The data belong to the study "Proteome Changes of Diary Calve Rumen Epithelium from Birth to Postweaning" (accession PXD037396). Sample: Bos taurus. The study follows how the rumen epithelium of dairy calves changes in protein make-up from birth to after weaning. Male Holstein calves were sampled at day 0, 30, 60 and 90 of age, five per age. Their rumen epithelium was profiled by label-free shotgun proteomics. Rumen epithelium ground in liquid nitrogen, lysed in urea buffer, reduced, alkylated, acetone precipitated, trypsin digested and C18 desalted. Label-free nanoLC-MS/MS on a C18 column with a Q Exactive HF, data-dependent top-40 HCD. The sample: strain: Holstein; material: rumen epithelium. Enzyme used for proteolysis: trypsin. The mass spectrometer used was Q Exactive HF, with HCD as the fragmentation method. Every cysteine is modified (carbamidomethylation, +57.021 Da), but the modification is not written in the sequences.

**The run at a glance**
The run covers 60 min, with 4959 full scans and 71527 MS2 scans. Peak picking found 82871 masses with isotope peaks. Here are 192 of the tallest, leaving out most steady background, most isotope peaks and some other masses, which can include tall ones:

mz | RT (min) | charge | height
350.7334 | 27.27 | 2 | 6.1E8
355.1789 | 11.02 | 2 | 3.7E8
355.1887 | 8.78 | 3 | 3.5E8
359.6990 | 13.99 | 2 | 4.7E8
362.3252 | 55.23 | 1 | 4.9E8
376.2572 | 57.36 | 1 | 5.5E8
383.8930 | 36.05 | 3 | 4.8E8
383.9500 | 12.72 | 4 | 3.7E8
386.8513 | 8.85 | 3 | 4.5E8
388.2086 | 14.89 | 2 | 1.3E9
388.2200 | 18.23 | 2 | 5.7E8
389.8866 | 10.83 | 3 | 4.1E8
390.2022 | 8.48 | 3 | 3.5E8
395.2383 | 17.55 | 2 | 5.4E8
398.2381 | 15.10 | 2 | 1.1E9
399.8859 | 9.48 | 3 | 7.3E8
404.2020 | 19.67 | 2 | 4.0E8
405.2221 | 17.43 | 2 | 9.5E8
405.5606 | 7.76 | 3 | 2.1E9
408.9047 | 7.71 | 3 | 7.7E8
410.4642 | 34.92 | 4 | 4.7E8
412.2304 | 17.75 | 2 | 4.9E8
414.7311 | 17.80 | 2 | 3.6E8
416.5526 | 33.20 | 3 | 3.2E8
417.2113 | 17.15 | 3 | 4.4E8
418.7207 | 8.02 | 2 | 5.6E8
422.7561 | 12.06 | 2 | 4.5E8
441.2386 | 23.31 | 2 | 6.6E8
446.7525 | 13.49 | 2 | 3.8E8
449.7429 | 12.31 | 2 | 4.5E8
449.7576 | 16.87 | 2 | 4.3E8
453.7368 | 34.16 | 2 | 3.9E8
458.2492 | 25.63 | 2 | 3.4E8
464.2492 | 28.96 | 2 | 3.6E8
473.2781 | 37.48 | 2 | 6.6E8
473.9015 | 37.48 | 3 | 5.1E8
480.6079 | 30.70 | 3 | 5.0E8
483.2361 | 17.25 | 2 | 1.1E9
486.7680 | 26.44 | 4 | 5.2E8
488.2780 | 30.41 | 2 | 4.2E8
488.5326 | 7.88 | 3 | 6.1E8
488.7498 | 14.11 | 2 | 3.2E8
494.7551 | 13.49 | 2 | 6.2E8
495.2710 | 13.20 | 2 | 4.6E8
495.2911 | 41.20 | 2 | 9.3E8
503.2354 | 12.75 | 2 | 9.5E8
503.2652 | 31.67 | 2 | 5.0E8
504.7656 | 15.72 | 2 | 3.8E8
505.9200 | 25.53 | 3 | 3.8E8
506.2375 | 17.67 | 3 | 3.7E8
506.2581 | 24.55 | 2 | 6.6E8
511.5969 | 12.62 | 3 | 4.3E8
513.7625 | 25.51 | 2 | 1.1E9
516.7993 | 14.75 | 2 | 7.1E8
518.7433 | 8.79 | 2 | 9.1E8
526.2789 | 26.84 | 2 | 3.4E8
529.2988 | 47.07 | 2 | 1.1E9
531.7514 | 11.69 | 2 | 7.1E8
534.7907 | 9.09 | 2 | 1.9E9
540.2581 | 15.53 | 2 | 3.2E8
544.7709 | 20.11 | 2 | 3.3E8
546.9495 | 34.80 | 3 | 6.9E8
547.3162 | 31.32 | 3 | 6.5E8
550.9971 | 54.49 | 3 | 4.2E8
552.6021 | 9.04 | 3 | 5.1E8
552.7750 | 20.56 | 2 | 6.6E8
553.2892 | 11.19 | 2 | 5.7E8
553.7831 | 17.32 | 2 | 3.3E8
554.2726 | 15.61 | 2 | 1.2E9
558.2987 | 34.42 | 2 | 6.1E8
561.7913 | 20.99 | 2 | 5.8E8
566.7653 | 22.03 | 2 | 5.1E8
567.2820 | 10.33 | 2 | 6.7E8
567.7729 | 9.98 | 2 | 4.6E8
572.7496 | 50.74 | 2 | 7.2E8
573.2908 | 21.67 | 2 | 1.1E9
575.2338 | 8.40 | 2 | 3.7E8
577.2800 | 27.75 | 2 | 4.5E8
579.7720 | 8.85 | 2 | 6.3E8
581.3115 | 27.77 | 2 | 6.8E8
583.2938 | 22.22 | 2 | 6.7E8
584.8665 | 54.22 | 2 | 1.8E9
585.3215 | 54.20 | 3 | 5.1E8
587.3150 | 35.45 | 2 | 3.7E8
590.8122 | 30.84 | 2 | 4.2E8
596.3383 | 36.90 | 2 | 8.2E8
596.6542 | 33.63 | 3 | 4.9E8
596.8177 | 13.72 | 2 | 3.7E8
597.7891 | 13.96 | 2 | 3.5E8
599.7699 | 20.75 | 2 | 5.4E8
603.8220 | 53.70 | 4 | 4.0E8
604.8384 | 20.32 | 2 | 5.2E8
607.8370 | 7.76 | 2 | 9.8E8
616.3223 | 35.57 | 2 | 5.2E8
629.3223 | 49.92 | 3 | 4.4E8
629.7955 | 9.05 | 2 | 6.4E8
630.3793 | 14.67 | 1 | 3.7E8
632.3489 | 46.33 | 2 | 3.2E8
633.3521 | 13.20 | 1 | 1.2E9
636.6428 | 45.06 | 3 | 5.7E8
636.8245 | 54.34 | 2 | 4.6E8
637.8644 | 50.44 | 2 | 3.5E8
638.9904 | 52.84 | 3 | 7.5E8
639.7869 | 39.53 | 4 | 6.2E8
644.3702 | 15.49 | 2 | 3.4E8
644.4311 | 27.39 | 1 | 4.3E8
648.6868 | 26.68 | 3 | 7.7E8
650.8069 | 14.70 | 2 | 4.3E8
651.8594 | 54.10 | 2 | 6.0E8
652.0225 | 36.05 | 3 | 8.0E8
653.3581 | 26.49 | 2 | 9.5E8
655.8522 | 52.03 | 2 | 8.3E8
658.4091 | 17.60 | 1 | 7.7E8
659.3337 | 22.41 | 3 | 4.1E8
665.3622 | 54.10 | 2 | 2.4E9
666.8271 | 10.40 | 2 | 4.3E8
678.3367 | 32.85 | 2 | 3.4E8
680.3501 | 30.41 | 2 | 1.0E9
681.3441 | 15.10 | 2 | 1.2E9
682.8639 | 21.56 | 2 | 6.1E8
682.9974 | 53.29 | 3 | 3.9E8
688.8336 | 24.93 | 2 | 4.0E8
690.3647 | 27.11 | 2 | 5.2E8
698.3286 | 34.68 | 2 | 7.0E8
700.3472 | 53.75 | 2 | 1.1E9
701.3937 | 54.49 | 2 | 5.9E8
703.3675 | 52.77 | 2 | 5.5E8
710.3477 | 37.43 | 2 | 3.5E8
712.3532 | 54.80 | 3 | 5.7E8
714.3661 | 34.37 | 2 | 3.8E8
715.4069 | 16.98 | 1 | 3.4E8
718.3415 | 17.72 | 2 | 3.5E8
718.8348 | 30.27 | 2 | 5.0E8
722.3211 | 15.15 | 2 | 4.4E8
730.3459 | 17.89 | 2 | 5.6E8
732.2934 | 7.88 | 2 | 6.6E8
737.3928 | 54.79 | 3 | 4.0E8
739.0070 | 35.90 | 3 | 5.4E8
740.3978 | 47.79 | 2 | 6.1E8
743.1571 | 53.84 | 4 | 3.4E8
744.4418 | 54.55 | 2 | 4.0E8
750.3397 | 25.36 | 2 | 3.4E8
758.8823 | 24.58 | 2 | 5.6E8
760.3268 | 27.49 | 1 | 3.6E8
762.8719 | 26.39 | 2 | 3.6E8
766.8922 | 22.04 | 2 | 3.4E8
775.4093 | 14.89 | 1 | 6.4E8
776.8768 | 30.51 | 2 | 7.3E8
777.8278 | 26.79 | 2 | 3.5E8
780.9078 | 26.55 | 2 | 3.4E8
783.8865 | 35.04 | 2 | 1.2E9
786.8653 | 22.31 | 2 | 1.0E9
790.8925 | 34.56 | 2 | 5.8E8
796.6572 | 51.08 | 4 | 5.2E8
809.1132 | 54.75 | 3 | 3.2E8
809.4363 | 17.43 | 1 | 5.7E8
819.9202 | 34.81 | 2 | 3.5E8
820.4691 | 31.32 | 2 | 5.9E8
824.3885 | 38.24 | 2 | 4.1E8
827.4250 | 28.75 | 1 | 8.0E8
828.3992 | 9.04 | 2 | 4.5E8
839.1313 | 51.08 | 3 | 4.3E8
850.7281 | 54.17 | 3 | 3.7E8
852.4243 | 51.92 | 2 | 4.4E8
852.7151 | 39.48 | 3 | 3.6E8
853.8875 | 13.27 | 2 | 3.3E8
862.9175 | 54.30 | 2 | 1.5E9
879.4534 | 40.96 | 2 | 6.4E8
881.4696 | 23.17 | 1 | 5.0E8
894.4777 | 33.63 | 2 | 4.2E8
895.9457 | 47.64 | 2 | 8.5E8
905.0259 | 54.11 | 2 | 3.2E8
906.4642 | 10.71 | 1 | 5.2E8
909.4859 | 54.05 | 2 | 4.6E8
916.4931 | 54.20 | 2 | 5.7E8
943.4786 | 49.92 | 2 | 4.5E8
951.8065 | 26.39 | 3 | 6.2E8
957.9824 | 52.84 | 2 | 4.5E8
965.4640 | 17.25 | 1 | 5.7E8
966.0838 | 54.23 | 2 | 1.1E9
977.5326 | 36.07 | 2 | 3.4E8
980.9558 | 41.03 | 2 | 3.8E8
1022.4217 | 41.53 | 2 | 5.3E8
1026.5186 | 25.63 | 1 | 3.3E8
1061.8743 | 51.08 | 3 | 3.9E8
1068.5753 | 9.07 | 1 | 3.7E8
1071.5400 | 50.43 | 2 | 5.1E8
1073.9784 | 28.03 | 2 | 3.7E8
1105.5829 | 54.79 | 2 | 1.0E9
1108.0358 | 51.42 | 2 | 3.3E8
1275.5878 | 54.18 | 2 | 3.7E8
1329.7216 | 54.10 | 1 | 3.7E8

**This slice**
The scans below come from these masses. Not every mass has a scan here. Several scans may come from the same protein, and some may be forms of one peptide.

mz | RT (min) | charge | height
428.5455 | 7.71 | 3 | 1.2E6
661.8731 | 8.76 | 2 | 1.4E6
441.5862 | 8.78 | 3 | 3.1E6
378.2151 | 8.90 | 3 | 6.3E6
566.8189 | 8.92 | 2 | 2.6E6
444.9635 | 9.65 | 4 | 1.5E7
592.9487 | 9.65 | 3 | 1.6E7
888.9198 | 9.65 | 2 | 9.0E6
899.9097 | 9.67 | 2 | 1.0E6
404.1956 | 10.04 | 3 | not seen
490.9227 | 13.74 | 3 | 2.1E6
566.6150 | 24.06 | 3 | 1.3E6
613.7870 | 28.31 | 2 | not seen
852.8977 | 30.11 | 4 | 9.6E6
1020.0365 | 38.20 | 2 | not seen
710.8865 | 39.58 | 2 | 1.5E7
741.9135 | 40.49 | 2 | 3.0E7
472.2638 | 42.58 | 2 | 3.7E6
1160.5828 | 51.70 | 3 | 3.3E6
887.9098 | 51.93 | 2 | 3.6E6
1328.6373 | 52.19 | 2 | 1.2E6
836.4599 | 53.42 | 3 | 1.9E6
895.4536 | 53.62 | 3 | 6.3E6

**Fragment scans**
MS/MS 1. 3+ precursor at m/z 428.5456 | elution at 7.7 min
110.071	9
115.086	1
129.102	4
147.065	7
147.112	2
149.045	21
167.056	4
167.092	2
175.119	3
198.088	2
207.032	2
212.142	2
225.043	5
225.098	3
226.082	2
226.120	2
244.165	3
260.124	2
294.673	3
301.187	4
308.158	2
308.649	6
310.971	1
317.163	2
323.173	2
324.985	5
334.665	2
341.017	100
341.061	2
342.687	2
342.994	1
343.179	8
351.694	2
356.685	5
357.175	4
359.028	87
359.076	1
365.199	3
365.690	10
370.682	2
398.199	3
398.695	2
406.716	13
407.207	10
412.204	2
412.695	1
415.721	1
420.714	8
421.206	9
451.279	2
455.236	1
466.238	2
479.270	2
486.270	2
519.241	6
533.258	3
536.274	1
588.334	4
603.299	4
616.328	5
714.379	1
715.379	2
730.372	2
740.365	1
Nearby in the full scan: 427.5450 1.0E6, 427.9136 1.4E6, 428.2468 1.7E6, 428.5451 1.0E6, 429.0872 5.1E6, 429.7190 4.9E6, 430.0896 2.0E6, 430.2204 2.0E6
Candidate peptides:
- SNQLTHHYQR: 0.90
Peak labels: Imm-H at 110.07; y1 at 175.12; y5^2 at 370.68; y6-18^2 at 412.20; y6-17^2 at 412.70; y6^2 at 421.21; y3 at 466.24; y4 at 603.30

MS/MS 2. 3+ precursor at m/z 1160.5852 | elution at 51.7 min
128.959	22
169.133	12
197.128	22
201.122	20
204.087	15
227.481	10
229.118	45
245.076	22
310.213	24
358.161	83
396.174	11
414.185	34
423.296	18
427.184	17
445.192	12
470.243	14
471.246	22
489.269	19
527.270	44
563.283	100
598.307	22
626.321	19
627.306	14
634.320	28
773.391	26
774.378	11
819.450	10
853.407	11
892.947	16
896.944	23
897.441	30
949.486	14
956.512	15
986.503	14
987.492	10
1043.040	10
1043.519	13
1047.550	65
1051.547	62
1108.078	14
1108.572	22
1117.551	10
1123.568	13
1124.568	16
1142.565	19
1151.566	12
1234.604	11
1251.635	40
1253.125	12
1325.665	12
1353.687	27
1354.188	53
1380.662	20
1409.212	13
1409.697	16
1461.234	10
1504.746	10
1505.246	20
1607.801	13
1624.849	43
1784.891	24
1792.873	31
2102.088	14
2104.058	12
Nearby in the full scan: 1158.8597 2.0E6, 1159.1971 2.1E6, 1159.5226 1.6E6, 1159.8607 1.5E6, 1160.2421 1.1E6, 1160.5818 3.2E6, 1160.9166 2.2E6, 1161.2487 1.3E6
Candidate peptides:
- LDELSSQGFGTELPLVGQQVEQHNVFHNEVK with an M+1 precursor: 0.99
Peak labels: a2 at 201.12; b2 at 229.12; internal-PLV at 310.21; b3 at 358.16; internal-LPLV at 423.30; internal-DELS at 445.19; b4 at 471.25; y4 at 489.27; y5 at 626.32; b6-18 at 627.31; y6 at 773.39; y15^2 at 896.94; y15^2 M+1 at 897.44; y8 at 986.50; y18-17^2 at 1043.04; y18^2 at 1051.55; y19^2 at 1108.08; y19^2 M+1 at 1108.57; y9 at 1123.57; y9 M+1 at 1124.57; y10-17 at 1234.60; y10 at 1251.64; b25^2 at 1353.69; b25^2 M+1 at 1354.19; y11 at 1380.66; y25-17^2 at 1409.21; y26^2 at 1461.23; y27^2 at 1504.75; y27^2 M+1 at 1505.25; y13 at 1607.80; y15 at 1792.87; y18 at 2102.09

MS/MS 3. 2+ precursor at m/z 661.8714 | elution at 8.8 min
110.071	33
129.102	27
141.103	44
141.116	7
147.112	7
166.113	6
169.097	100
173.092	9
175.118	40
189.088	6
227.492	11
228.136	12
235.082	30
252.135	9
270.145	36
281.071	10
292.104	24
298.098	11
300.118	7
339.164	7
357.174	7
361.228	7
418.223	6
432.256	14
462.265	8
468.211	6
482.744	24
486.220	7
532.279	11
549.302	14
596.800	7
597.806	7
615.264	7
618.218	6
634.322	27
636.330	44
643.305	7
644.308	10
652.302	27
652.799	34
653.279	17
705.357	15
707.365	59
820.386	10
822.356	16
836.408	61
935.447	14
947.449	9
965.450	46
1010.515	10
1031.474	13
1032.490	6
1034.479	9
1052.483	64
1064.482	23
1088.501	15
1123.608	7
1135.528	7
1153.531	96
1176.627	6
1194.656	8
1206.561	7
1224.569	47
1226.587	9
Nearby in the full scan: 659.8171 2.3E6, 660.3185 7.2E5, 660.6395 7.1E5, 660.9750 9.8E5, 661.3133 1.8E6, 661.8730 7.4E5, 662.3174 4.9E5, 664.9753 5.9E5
Candidate peptides:
- KALQEQHEVLK: 0.90
Peak labels: Imm-H at 110.07; y1-18 at 129.10; y1 at 147.11; b7^2 at 418.22; b8^2 at 482.74; b9^2 at 532.28; b8-17 at 947.45; y8 at 1010.52; y9 at 1123.61; b10 at 1176.63; y10 at 1194.66

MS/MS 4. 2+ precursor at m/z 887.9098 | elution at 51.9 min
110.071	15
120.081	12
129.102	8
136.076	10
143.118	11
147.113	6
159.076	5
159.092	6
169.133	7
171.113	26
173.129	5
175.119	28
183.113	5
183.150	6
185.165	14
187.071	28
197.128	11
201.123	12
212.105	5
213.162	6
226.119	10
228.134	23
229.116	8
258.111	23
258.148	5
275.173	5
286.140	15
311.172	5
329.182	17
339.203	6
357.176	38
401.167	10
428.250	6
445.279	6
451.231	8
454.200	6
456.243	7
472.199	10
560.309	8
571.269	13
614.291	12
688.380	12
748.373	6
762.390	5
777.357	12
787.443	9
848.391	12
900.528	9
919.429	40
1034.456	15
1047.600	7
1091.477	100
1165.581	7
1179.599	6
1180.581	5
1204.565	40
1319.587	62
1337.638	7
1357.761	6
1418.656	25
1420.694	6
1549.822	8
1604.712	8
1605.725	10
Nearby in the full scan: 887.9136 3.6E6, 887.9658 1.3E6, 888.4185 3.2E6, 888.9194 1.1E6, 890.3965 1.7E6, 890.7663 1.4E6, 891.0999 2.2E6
Candidate peptides:
- VAGEVDIGDAAYYFER: 0.90
Peak labels: Imm-F at 120.08; Imm-Y at 136.08; a2 at 143.12; internal-GE-28 at 159.08; b2 at 171.11; y1 at 175.12; internal-GE at 187.07; internal-EV-28 at 201.12; b3 at 228.13; internal-EV at 229.12; internal-GEV at 286.14; a4 at 329.18; b4 at 357.18; internal-GEVD at 401.17; a5 at 428.25; y3 at 451.23; b5 at 456.24; b6 at 571.27; y4 at 614.29; y5 at 777.36; y6 at 848.39; y7 at 919.43; y8 at 1034.46; y9 at 1091.48; y10 at 1204.57; y11 at 1319.59; y12 at 1418.66; y14 at 1604.71; y14 M+1 at 1605.73

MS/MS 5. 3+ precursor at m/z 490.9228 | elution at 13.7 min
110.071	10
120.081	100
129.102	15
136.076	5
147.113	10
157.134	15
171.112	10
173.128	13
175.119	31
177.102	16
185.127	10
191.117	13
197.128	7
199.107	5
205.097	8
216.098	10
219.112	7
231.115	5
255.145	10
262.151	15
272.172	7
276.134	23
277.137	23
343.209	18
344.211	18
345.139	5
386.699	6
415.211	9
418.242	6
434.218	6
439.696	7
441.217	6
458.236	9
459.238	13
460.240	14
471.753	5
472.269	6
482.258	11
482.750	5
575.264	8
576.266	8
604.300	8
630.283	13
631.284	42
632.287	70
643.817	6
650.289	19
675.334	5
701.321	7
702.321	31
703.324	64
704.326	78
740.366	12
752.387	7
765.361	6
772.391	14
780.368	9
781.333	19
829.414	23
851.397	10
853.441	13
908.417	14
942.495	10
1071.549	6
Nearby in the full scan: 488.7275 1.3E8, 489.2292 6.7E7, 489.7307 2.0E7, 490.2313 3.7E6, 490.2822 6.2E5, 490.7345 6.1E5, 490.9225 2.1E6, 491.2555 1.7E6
Candidate peptides:
- LASQELGPAADKDR: 0.99
Peak labels: a2 at 157.13; y1 at 175.12; b2 at 185.13; y7^2 at 386.70; y8^2 at 415.21; y3 at 418.24; y9^2 at 471.75; y5 at 604.30; y12^2 at 643.82; y6 at 675.33; y7 at 772.39; y8 at 829.41; y9 at 942.50; y10 at 1071.55

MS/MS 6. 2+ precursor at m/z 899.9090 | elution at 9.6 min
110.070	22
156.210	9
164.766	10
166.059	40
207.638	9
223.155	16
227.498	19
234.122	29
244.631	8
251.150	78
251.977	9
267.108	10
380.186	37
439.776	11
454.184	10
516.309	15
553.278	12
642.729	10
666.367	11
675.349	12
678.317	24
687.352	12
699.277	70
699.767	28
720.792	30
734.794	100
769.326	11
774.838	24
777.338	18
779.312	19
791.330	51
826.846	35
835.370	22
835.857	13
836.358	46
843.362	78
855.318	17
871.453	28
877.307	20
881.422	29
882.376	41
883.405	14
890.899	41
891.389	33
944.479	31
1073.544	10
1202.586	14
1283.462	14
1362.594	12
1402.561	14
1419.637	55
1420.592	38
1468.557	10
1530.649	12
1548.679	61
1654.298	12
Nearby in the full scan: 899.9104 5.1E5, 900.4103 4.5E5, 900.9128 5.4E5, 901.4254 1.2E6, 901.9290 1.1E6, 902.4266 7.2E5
Candidate peptides: unidentified

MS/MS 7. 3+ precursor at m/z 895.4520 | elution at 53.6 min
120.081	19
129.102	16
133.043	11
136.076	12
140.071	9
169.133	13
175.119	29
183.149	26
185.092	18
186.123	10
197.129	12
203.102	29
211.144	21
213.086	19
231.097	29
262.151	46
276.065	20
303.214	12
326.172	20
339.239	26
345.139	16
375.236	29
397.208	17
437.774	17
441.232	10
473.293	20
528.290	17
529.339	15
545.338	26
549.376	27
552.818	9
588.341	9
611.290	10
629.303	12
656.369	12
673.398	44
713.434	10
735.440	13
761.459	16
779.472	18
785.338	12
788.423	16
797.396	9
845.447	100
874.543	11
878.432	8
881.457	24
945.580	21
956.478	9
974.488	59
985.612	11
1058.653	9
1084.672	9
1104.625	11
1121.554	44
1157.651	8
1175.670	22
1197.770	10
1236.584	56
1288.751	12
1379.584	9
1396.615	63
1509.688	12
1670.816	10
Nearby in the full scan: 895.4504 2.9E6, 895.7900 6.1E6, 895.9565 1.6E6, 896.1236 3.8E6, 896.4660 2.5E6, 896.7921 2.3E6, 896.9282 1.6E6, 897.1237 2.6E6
Candidate peptides:
- ETPLKPIPVEALCDFEGDQGLISR: 0.99
Peak labels: Imm-F at 120.08; Imm-C(cam) at 133.04; internal-PV-28 at 169.13; y1 at 175.12; internal-PL-28 at 183.15; internal-PV at 197.13; a2 at 203.10; internal-PL at 211.14; b2-18 at 213.09; b2 at 231.10; y2 at 262.15; internal-CD at 276.07; internal-PVE at 326.17; internal-PLK at 339.24; y3 at 375.24; internal-PVEA at 397.21; b4 at 441.23; y5 at 545.34; internal-PLKPI at 549.38; b10^2 at 552.82; b11^2 at 588.34; y6-17 at 656.37; y6 at 673.40; b7-18 at 761.46; b7 at 779.47; y7 at 788.42; y8 at 845.45; y9-18 at 956.48; y9 at 974.49; b10 at 1104.63; y10 at 1121.55; b11-18 at 1157.65; b11 at 1175.67; y11 at 1236.58; b12 at 1288.75; y12-17 at 1379.58; y12 at 1396.62; y13 at 1509.69

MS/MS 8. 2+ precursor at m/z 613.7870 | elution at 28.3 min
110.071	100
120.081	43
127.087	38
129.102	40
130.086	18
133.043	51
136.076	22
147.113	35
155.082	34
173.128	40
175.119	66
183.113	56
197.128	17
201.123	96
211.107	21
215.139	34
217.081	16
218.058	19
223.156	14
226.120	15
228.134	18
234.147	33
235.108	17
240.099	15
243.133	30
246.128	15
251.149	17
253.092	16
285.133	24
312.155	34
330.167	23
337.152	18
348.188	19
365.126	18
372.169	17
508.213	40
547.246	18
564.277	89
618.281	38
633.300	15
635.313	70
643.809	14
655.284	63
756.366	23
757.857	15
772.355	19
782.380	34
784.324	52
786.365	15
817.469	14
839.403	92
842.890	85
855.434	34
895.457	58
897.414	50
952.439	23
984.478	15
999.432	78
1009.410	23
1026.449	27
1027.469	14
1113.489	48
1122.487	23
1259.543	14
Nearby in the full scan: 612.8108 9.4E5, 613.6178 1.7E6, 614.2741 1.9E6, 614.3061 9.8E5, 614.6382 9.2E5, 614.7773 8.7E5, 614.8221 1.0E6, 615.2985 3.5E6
Candidate peptides:
- LSELEFCNSK: 0.99
Peak labels: Imm-F at 120.08; y1-18 at 129.10; y1-17 at 130.09; Imm-C(cam) at 133.04; y1 at 147.11; a2 at 173.13; b2-18 at 183.11; b2 at 201.12; y2 at 234.15; b3-18 at 312.16; b3 at 330.17; y3 at 348.19; y4 at 508.21; y5 at 655.28; y6 at 784.32; y7 at 897.41; y8 at 1026.45; y9 at 1113.49
Another precursor seems to contribute: EVCGFAPYER, 2+, precursor 614.28. Ions: y1 at 175.12; y4 at 564.28; y5 at 635.31; y6 at 782.38; y7 at 839.40; y8 at 999.43

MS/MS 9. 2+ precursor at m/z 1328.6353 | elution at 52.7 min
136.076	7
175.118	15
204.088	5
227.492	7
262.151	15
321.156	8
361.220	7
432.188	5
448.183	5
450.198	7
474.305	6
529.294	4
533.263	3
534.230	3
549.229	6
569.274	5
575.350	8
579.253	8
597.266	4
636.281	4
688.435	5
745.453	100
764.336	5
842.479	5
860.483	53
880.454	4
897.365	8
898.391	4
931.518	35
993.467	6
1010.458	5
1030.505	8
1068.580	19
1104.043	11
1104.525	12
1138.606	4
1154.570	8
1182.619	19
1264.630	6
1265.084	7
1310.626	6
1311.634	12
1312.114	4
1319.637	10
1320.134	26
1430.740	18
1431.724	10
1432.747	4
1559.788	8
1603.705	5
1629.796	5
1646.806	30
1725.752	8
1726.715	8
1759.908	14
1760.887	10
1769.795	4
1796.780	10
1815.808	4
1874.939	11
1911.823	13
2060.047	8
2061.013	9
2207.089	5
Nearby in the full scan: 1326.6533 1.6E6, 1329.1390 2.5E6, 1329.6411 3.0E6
Candidate peptides:
- GAGYTFGQDISETFNHAN[Deamidated]GLTLVSR: 0.99
Peak labels: Imm-Y at 136.08; y1 at 175.12; y2 at 262.15; y3 at 361.22; b5-18 at 432.19; internal-FGQD at 448.18; b5 at 450.20; y4 at 474.31; a6 at 569.27; y5 at 575.35; b6-18 at 579.25; b6 at 597.27; b7-18 at 636.28; y6 at 688.44; y7 at 745.45; b8-18 at 764.34; y8-18 at 842.48; y8 at 860.48; y16^2 at 880.45; b9 at 897.37; y9 at 931.52; y18-17^2 at 993.47; b10 at 1010.46; y19^2 at 1030.51; y10 at 1068.58; y20^2 at 1104.04; y21^2 at 1154.57; y11 at 1182.62; precursor-18^2 at 1319.64; precursor-17^2 at 1320.13; y13 at 1430.74; y14 at 1559.79; y15-17 at 1629.80; y15 at 1646.81; b16 at 1725.75; y16 at 1759.91; b17 at 1796.78; y17 at 1874.94; b18 at 1911.82; y20 at 2207.09

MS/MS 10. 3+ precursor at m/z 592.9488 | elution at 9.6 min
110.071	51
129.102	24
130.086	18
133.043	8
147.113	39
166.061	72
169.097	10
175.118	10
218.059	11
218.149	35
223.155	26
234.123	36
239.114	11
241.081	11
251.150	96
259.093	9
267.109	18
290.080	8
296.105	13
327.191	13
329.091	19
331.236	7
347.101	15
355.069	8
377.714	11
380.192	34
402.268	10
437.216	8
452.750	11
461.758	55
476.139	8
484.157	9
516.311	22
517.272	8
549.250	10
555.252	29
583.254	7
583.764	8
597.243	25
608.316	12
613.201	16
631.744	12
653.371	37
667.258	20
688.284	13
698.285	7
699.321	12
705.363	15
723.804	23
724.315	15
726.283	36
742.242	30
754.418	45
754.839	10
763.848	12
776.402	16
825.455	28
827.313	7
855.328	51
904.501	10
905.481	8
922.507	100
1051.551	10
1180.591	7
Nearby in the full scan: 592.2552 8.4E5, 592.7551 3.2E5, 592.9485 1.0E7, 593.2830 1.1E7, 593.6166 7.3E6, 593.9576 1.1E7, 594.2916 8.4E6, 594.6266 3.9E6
Candidate peptides:
- IHEGCEEPATHNALAK: 0.99
Peak labels: Imm-H at 110.07; y1-18 at 129.10; y1-17 at 130.09; Imm-C(cam) at 133.04; y1 at 147.11; internal-PA at 169.10; internal-GC at 218.06; y2 at 218.15; a2 at 223.16; internal-TH at 239.11; internal-EE-18 at 241.08; b2 at 251.15; internal-EE at 259.09; internal-HE at 267.11; internal-CE at 290.08; y6^2 at 327.19; internal-EGC-18 at 329.09; y3 at 331.24; internal-EGC at 347.10; y7^2 at 377.71; b3 at 380.19; y4 at 402.27; b4 at 437.22; y9-18^2 at 452.75; y9^2 at 461.76; internal-EGCE at 476.14; internal-HEGC at 484.16; y5 at 516.31; y10-18^2 at 517.27; y15^3 at 555.25; b5 at 597.24; y6 at 653.37; b12^2 at 688.28; y13^2 at 699.32; b13^2 at 723.80; b6 at 726.28; y7 at 754.42; y14-18^2 at 754.84; y14^2 at 763.85; y8 at 825.46; b7 at 855.33; y9-18 at 904.50; y9-17 at 905.48; y9 at 922.51; y10 at 1051.55; y11 at 1180.59

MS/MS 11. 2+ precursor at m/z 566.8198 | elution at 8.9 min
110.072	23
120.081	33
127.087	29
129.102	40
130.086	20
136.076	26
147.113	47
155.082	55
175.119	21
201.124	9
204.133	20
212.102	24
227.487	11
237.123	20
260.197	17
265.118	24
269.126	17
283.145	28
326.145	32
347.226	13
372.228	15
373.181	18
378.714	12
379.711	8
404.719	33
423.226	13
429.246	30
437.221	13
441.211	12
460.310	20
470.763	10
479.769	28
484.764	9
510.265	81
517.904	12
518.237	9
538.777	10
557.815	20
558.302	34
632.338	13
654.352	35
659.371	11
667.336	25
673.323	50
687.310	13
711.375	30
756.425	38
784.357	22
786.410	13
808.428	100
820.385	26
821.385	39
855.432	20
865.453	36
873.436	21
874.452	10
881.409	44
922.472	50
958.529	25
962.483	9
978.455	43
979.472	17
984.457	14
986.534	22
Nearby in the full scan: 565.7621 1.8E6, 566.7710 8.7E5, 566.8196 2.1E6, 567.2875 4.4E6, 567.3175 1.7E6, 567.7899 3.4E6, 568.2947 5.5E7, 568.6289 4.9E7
Candidate peptides:
- RTDKGDLSLK: 0.99
Peak labels: y1-18 at 129.10; y1-17 at 130.09; y1 at 147.11; y2 at 260.20; y3 at 347.23; b3 at 373.18; y8-18^2 at 429.25; b8^2 at 437.22; y4 at 460.31; y9-18^2 at 479.77; b9-18^2 at 484.76; precursor-18^2 at 557.82; b5 at 558.30; b6 at 673.32; b7 at 786.41; b8-18 at 855.43; b8 at 873.44; y9-18 at 958.53; b9 at 986.53

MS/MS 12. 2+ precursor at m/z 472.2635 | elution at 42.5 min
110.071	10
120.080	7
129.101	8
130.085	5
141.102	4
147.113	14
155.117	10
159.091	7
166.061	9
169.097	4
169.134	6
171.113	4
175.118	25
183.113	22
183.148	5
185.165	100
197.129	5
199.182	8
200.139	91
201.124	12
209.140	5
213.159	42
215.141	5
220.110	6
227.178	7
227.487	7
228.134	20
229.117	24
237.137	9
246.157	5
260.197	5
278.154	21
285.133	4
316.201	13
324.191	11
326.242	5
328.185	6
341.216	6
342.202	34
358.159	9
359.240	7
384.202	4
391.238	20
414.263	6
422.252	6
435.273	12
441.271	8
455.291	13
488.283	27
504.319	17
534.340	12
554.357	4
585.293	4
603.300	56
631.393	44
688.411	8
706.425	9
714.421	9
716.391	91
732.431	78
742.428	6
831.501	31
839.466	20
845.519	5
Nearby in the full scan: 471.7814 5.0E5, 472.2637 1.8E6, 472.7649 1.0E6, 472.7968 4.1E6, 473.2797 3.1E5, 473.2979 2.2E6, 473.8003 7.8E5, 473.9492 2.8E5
Candidate peptides:
- NLLDEIAR: 0.99
Peak labels: y1 at 175.12; a2 at 200.14; b2 at 228.13; y2 at 246.16; b3-17 at 324.19; b3 at 341.22; internal-LDE at 358.16; y3 at 359.24; y4 at 488.28; b5 at 585.29; y5 at 603.30; y6 at 716.39
Another precursor seems to contribute: IVEVLLMK, 2+, precursor 472.80. Ions: y1 at 147.11; b2 at 213.16; y2 at 278.15; b3 at 342.20; y3 at 391.24; b4 at 441.27; y4 at 504.32; b5 at 554.36; y6 at 732.43; y7 at 831.50

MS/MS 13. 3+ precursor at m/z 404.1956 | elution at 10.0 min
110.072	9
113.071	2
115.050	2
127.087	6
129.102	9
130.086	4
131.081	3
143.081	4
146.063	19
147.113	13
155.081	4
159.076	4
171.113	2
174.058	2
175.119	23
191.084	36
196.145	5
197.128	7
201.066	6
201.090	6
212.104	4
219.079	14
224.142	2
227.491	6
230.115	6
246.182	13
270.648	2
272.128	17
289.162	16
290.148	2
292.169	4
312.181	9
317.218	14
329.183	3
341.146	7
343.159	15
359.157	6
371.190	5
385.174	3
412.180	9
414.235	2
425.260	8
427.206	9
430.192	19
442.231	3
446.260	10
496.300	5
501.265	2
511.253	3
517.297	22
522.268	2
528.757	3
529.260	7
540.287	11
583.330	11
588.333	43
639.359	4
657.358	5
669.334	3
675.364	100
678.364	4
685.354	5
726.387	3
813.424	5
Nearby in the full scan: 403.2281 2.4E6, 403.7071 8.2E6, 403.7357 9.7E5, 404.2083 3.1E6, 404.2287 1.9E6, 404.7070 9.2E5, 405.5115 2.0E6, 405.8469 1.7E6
Candidate peptides:
- GPGGESSVIHDR: 0.90
Peak labels: Imm-H at 110.07; a2 at 127.09; b2 at 155.08; y1 at 175.12; b3 at 212.10; y4^2 at 270.65; y2 at 290.15; y3 at 427.21; y4-18 at 522.27; y10^2 at 528.76; y4 at 540.29; y5 at 639.36; y6 at 726.39; y7 at 813.42

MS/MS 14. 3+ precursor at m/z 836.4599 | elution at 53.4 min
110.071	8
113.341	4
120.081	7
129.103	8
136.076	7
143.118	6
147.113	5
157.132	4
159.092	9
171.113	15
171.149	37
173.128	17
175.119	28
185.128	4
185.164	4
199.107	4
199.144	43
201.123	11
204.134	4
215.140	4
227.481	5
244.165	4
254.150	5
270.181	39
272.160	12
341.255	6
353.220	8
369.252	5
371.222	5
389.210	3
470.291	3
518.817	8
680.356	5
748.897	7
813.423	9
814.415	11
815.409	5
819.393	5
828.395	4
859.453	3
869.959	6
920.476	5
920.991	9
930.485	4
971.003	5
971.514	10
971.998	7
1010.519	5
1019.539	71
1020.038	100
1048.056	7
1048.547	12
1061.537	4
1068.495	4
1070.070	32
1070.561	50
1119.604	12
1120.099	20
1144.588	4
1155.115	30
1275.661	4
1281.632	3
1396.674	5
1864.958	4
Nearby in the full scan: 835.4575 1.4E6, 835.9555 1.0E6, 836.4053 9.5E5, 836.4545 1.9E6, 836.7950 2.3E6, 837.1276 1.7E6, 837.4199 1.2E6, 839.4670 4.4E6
Candidate peptides:
- VVAVTPTTLELNWLRPQAEVDR: 0.99
Peak labels: internal-VA-28 at 143.12; Imm-W at 159.09; internal-VA at 171.11; a2 at 171.15; internal-VT-28 at 173.13; y1 at 175.12; internal-TP at 199.11; b2 at 199.14; internal-VT at 201.12; internal-TL at 215.14; internal-AVT-18 at 254.15; b3 at 270.18; internal-AVT at 272.16; a4 at 341.26; b4 at 369.25; y3 at 389.21; b5 at 470.29; y12^2 at 748.90; y13^2 at 813.42; y7 at 814.42; y14^2 at 869.96; y15^2 at 920.48; y16^2 at 971.00; y17-18^2 at 1010.52; y17^2 at 1019.54; y17^2 M+1 at 1020.04; y18-17^2 at 1061.54; y18^2 at 1070.07; y19^2 at 1119.60; y19^2 M+1 at 1120.10; y20^2 at 1155.12

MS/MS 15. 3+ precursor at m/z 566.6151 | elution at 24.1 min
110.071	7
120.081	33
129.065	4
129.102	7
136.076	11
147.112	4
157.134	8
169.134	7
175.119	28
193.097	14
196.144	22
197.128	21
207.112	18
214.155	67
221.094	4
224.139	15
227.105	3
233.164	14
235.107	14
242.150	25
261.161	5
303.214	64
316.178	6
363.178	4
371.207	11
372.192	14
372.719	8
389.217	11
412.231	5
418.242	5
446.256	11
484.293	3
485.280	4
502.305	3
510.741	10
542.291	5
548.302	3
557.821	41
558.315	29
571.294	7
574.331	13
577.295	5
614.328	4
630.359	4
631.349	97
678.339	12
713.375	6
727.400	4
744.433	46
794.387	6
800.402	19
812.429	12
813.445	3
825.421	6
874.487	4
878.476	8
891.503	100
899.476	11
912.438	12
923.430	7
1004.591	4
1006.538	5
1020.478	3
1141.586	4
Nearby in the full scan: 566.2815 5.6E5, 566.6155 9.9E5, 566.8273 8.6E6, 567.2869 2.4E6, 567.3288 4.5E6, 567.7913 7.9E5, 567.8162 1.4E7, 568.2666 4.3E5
Candidate peptides: none found

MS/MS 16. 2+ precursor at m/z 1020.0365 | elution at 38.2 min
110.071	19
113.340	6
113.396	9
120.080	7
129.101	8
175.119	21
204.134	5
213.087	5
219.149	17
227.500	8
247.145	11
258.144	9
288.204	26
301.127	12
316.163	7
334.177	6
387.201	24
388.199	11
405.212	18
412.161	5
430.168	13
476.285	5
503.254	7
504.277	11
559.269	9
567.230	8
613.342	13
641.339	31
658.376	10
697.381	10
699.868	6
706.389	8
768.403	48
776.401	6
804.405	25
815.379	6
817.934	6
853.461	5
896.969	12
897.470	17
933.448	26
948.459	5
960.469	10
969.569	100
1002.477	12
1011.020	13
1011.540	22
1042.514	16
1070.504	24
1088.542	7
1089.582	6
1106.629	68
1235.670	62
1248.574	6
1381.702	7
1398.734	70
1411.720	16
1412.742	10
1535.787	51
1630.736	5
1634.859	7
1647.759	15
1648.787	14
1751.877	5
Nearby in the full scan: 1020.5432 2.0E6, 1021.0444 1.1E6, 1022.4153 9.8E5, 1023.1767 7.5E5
Candidate peptides:
- FVSAVHYEHPTIQIELR: 0.99
Peak labels: Imm-H at 110.07; Imm-F at 120.08; y1 at 175.12; a2 at 219.15; b2 at 247.15; internal-VSA at 258.14; y2 at 288.20; internal-HY at 301.13; b3-18 at 316.16; b3 at 334.18; b4-18 at 387.20; b4 at 405.21; internal-HYE-18 at 412.16; internal-HYE at 430.17; y8-18^2 at 476.29; b5 at 504.28; internal-HYEH at 567.23; a6 at 613.34; b6 at 641.34; y5 at 658.38; y11^2 at 699.87; y12^2 at 768.40; b7 at 804.41; y13^2 at 817.93; y14^2 at 853.46; y15^2 at 896.97; y15^2 M+1 at 897.47; b8 at 933.45; y8 at 969.57; precursor-18^2 at 1011.02; precursor-17^2 at 1011.54; a9 at 1042.51; b9 at 1070.50; y9 at 1106.63; y10 at 1235.67; b12 at 1381.70; y11 at 1398.73; y12 at 1535.79; y13 at 1634.86; b15 at 1751.88

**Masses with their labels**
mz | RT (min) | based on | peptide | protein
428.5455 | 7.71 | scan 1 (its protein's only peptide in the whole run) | SNQLTHHYQR | TMEM45B (rests on one peptide)
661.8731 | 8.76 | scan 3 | KALQEQHEVLK | PPL
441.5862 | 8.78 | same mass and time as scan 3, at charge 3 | KALQEQHEVLK | PPL
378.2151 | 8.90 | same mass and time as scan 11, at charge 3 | RTDKGDLSLK | TACSTD2
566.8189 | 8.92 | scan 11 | RTDKGDLSLK | TACSTD2
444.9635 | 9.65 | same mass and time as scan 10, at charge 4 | IHEGCEEPATHNALAK | CLTC
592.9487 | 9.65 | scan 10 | IHEGCEEPATHNALAK | CLTC
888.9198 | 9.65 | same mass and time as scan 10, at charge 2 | IHEGCEEPATHNALAK | CLTC
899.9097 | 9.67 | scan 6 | unknown | -
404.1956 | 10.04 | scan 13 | GPGGESSVIHDR | PPL
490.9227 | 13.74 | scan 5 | LASQELGPAADKDR | BICD2
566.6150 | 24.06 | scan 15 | unknown | -
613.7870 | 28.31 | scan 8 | LSELEFCNSK | PPL
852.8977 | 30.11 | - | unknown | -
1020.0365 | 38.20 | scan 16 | FVSAVHYEHPTIQIELR | TACSTD2
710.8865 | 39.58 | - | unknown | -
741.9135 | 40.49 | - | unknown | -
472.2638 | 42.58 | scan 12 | NLLDEIAR | PPL
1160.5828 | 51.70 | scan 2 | LDELSSQGFGTELPLVGQQVEQHNVFHNEVK with an M+1 precursor | PPL
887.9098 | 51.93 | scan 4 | VAGEVDIGDAAYYFER | TACSTD2
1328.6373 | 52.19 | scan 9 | GAGYTFGQDISETFNHAN[Deamidated]GLTLVSR | PPP2CA (or a close relative)
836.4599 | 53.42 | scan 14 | VVAVTPTTLELNWLRPQAEVDR | TNXB
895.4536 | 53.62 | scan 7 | ETPLKPIPVEALCDFEGDQGLISR | PPL

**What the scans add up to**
- Scans 2, 3, 7, 8, 12 and 13: 6 peptides of Periplakin (PPL, F1N2K8). These scans cover residues 261-291, 507-530, 593-603, 884-891, 1656-1665 and 1817-1828 of its 1871 residues.
- Scans 4, 11 and 16: 3 peptides of Tumor-associated calcium signal transducer 2 (TACSTD2, F1MSN2). These scans cover residues 131-140, 186-202 and 209-224 of its 319 residues.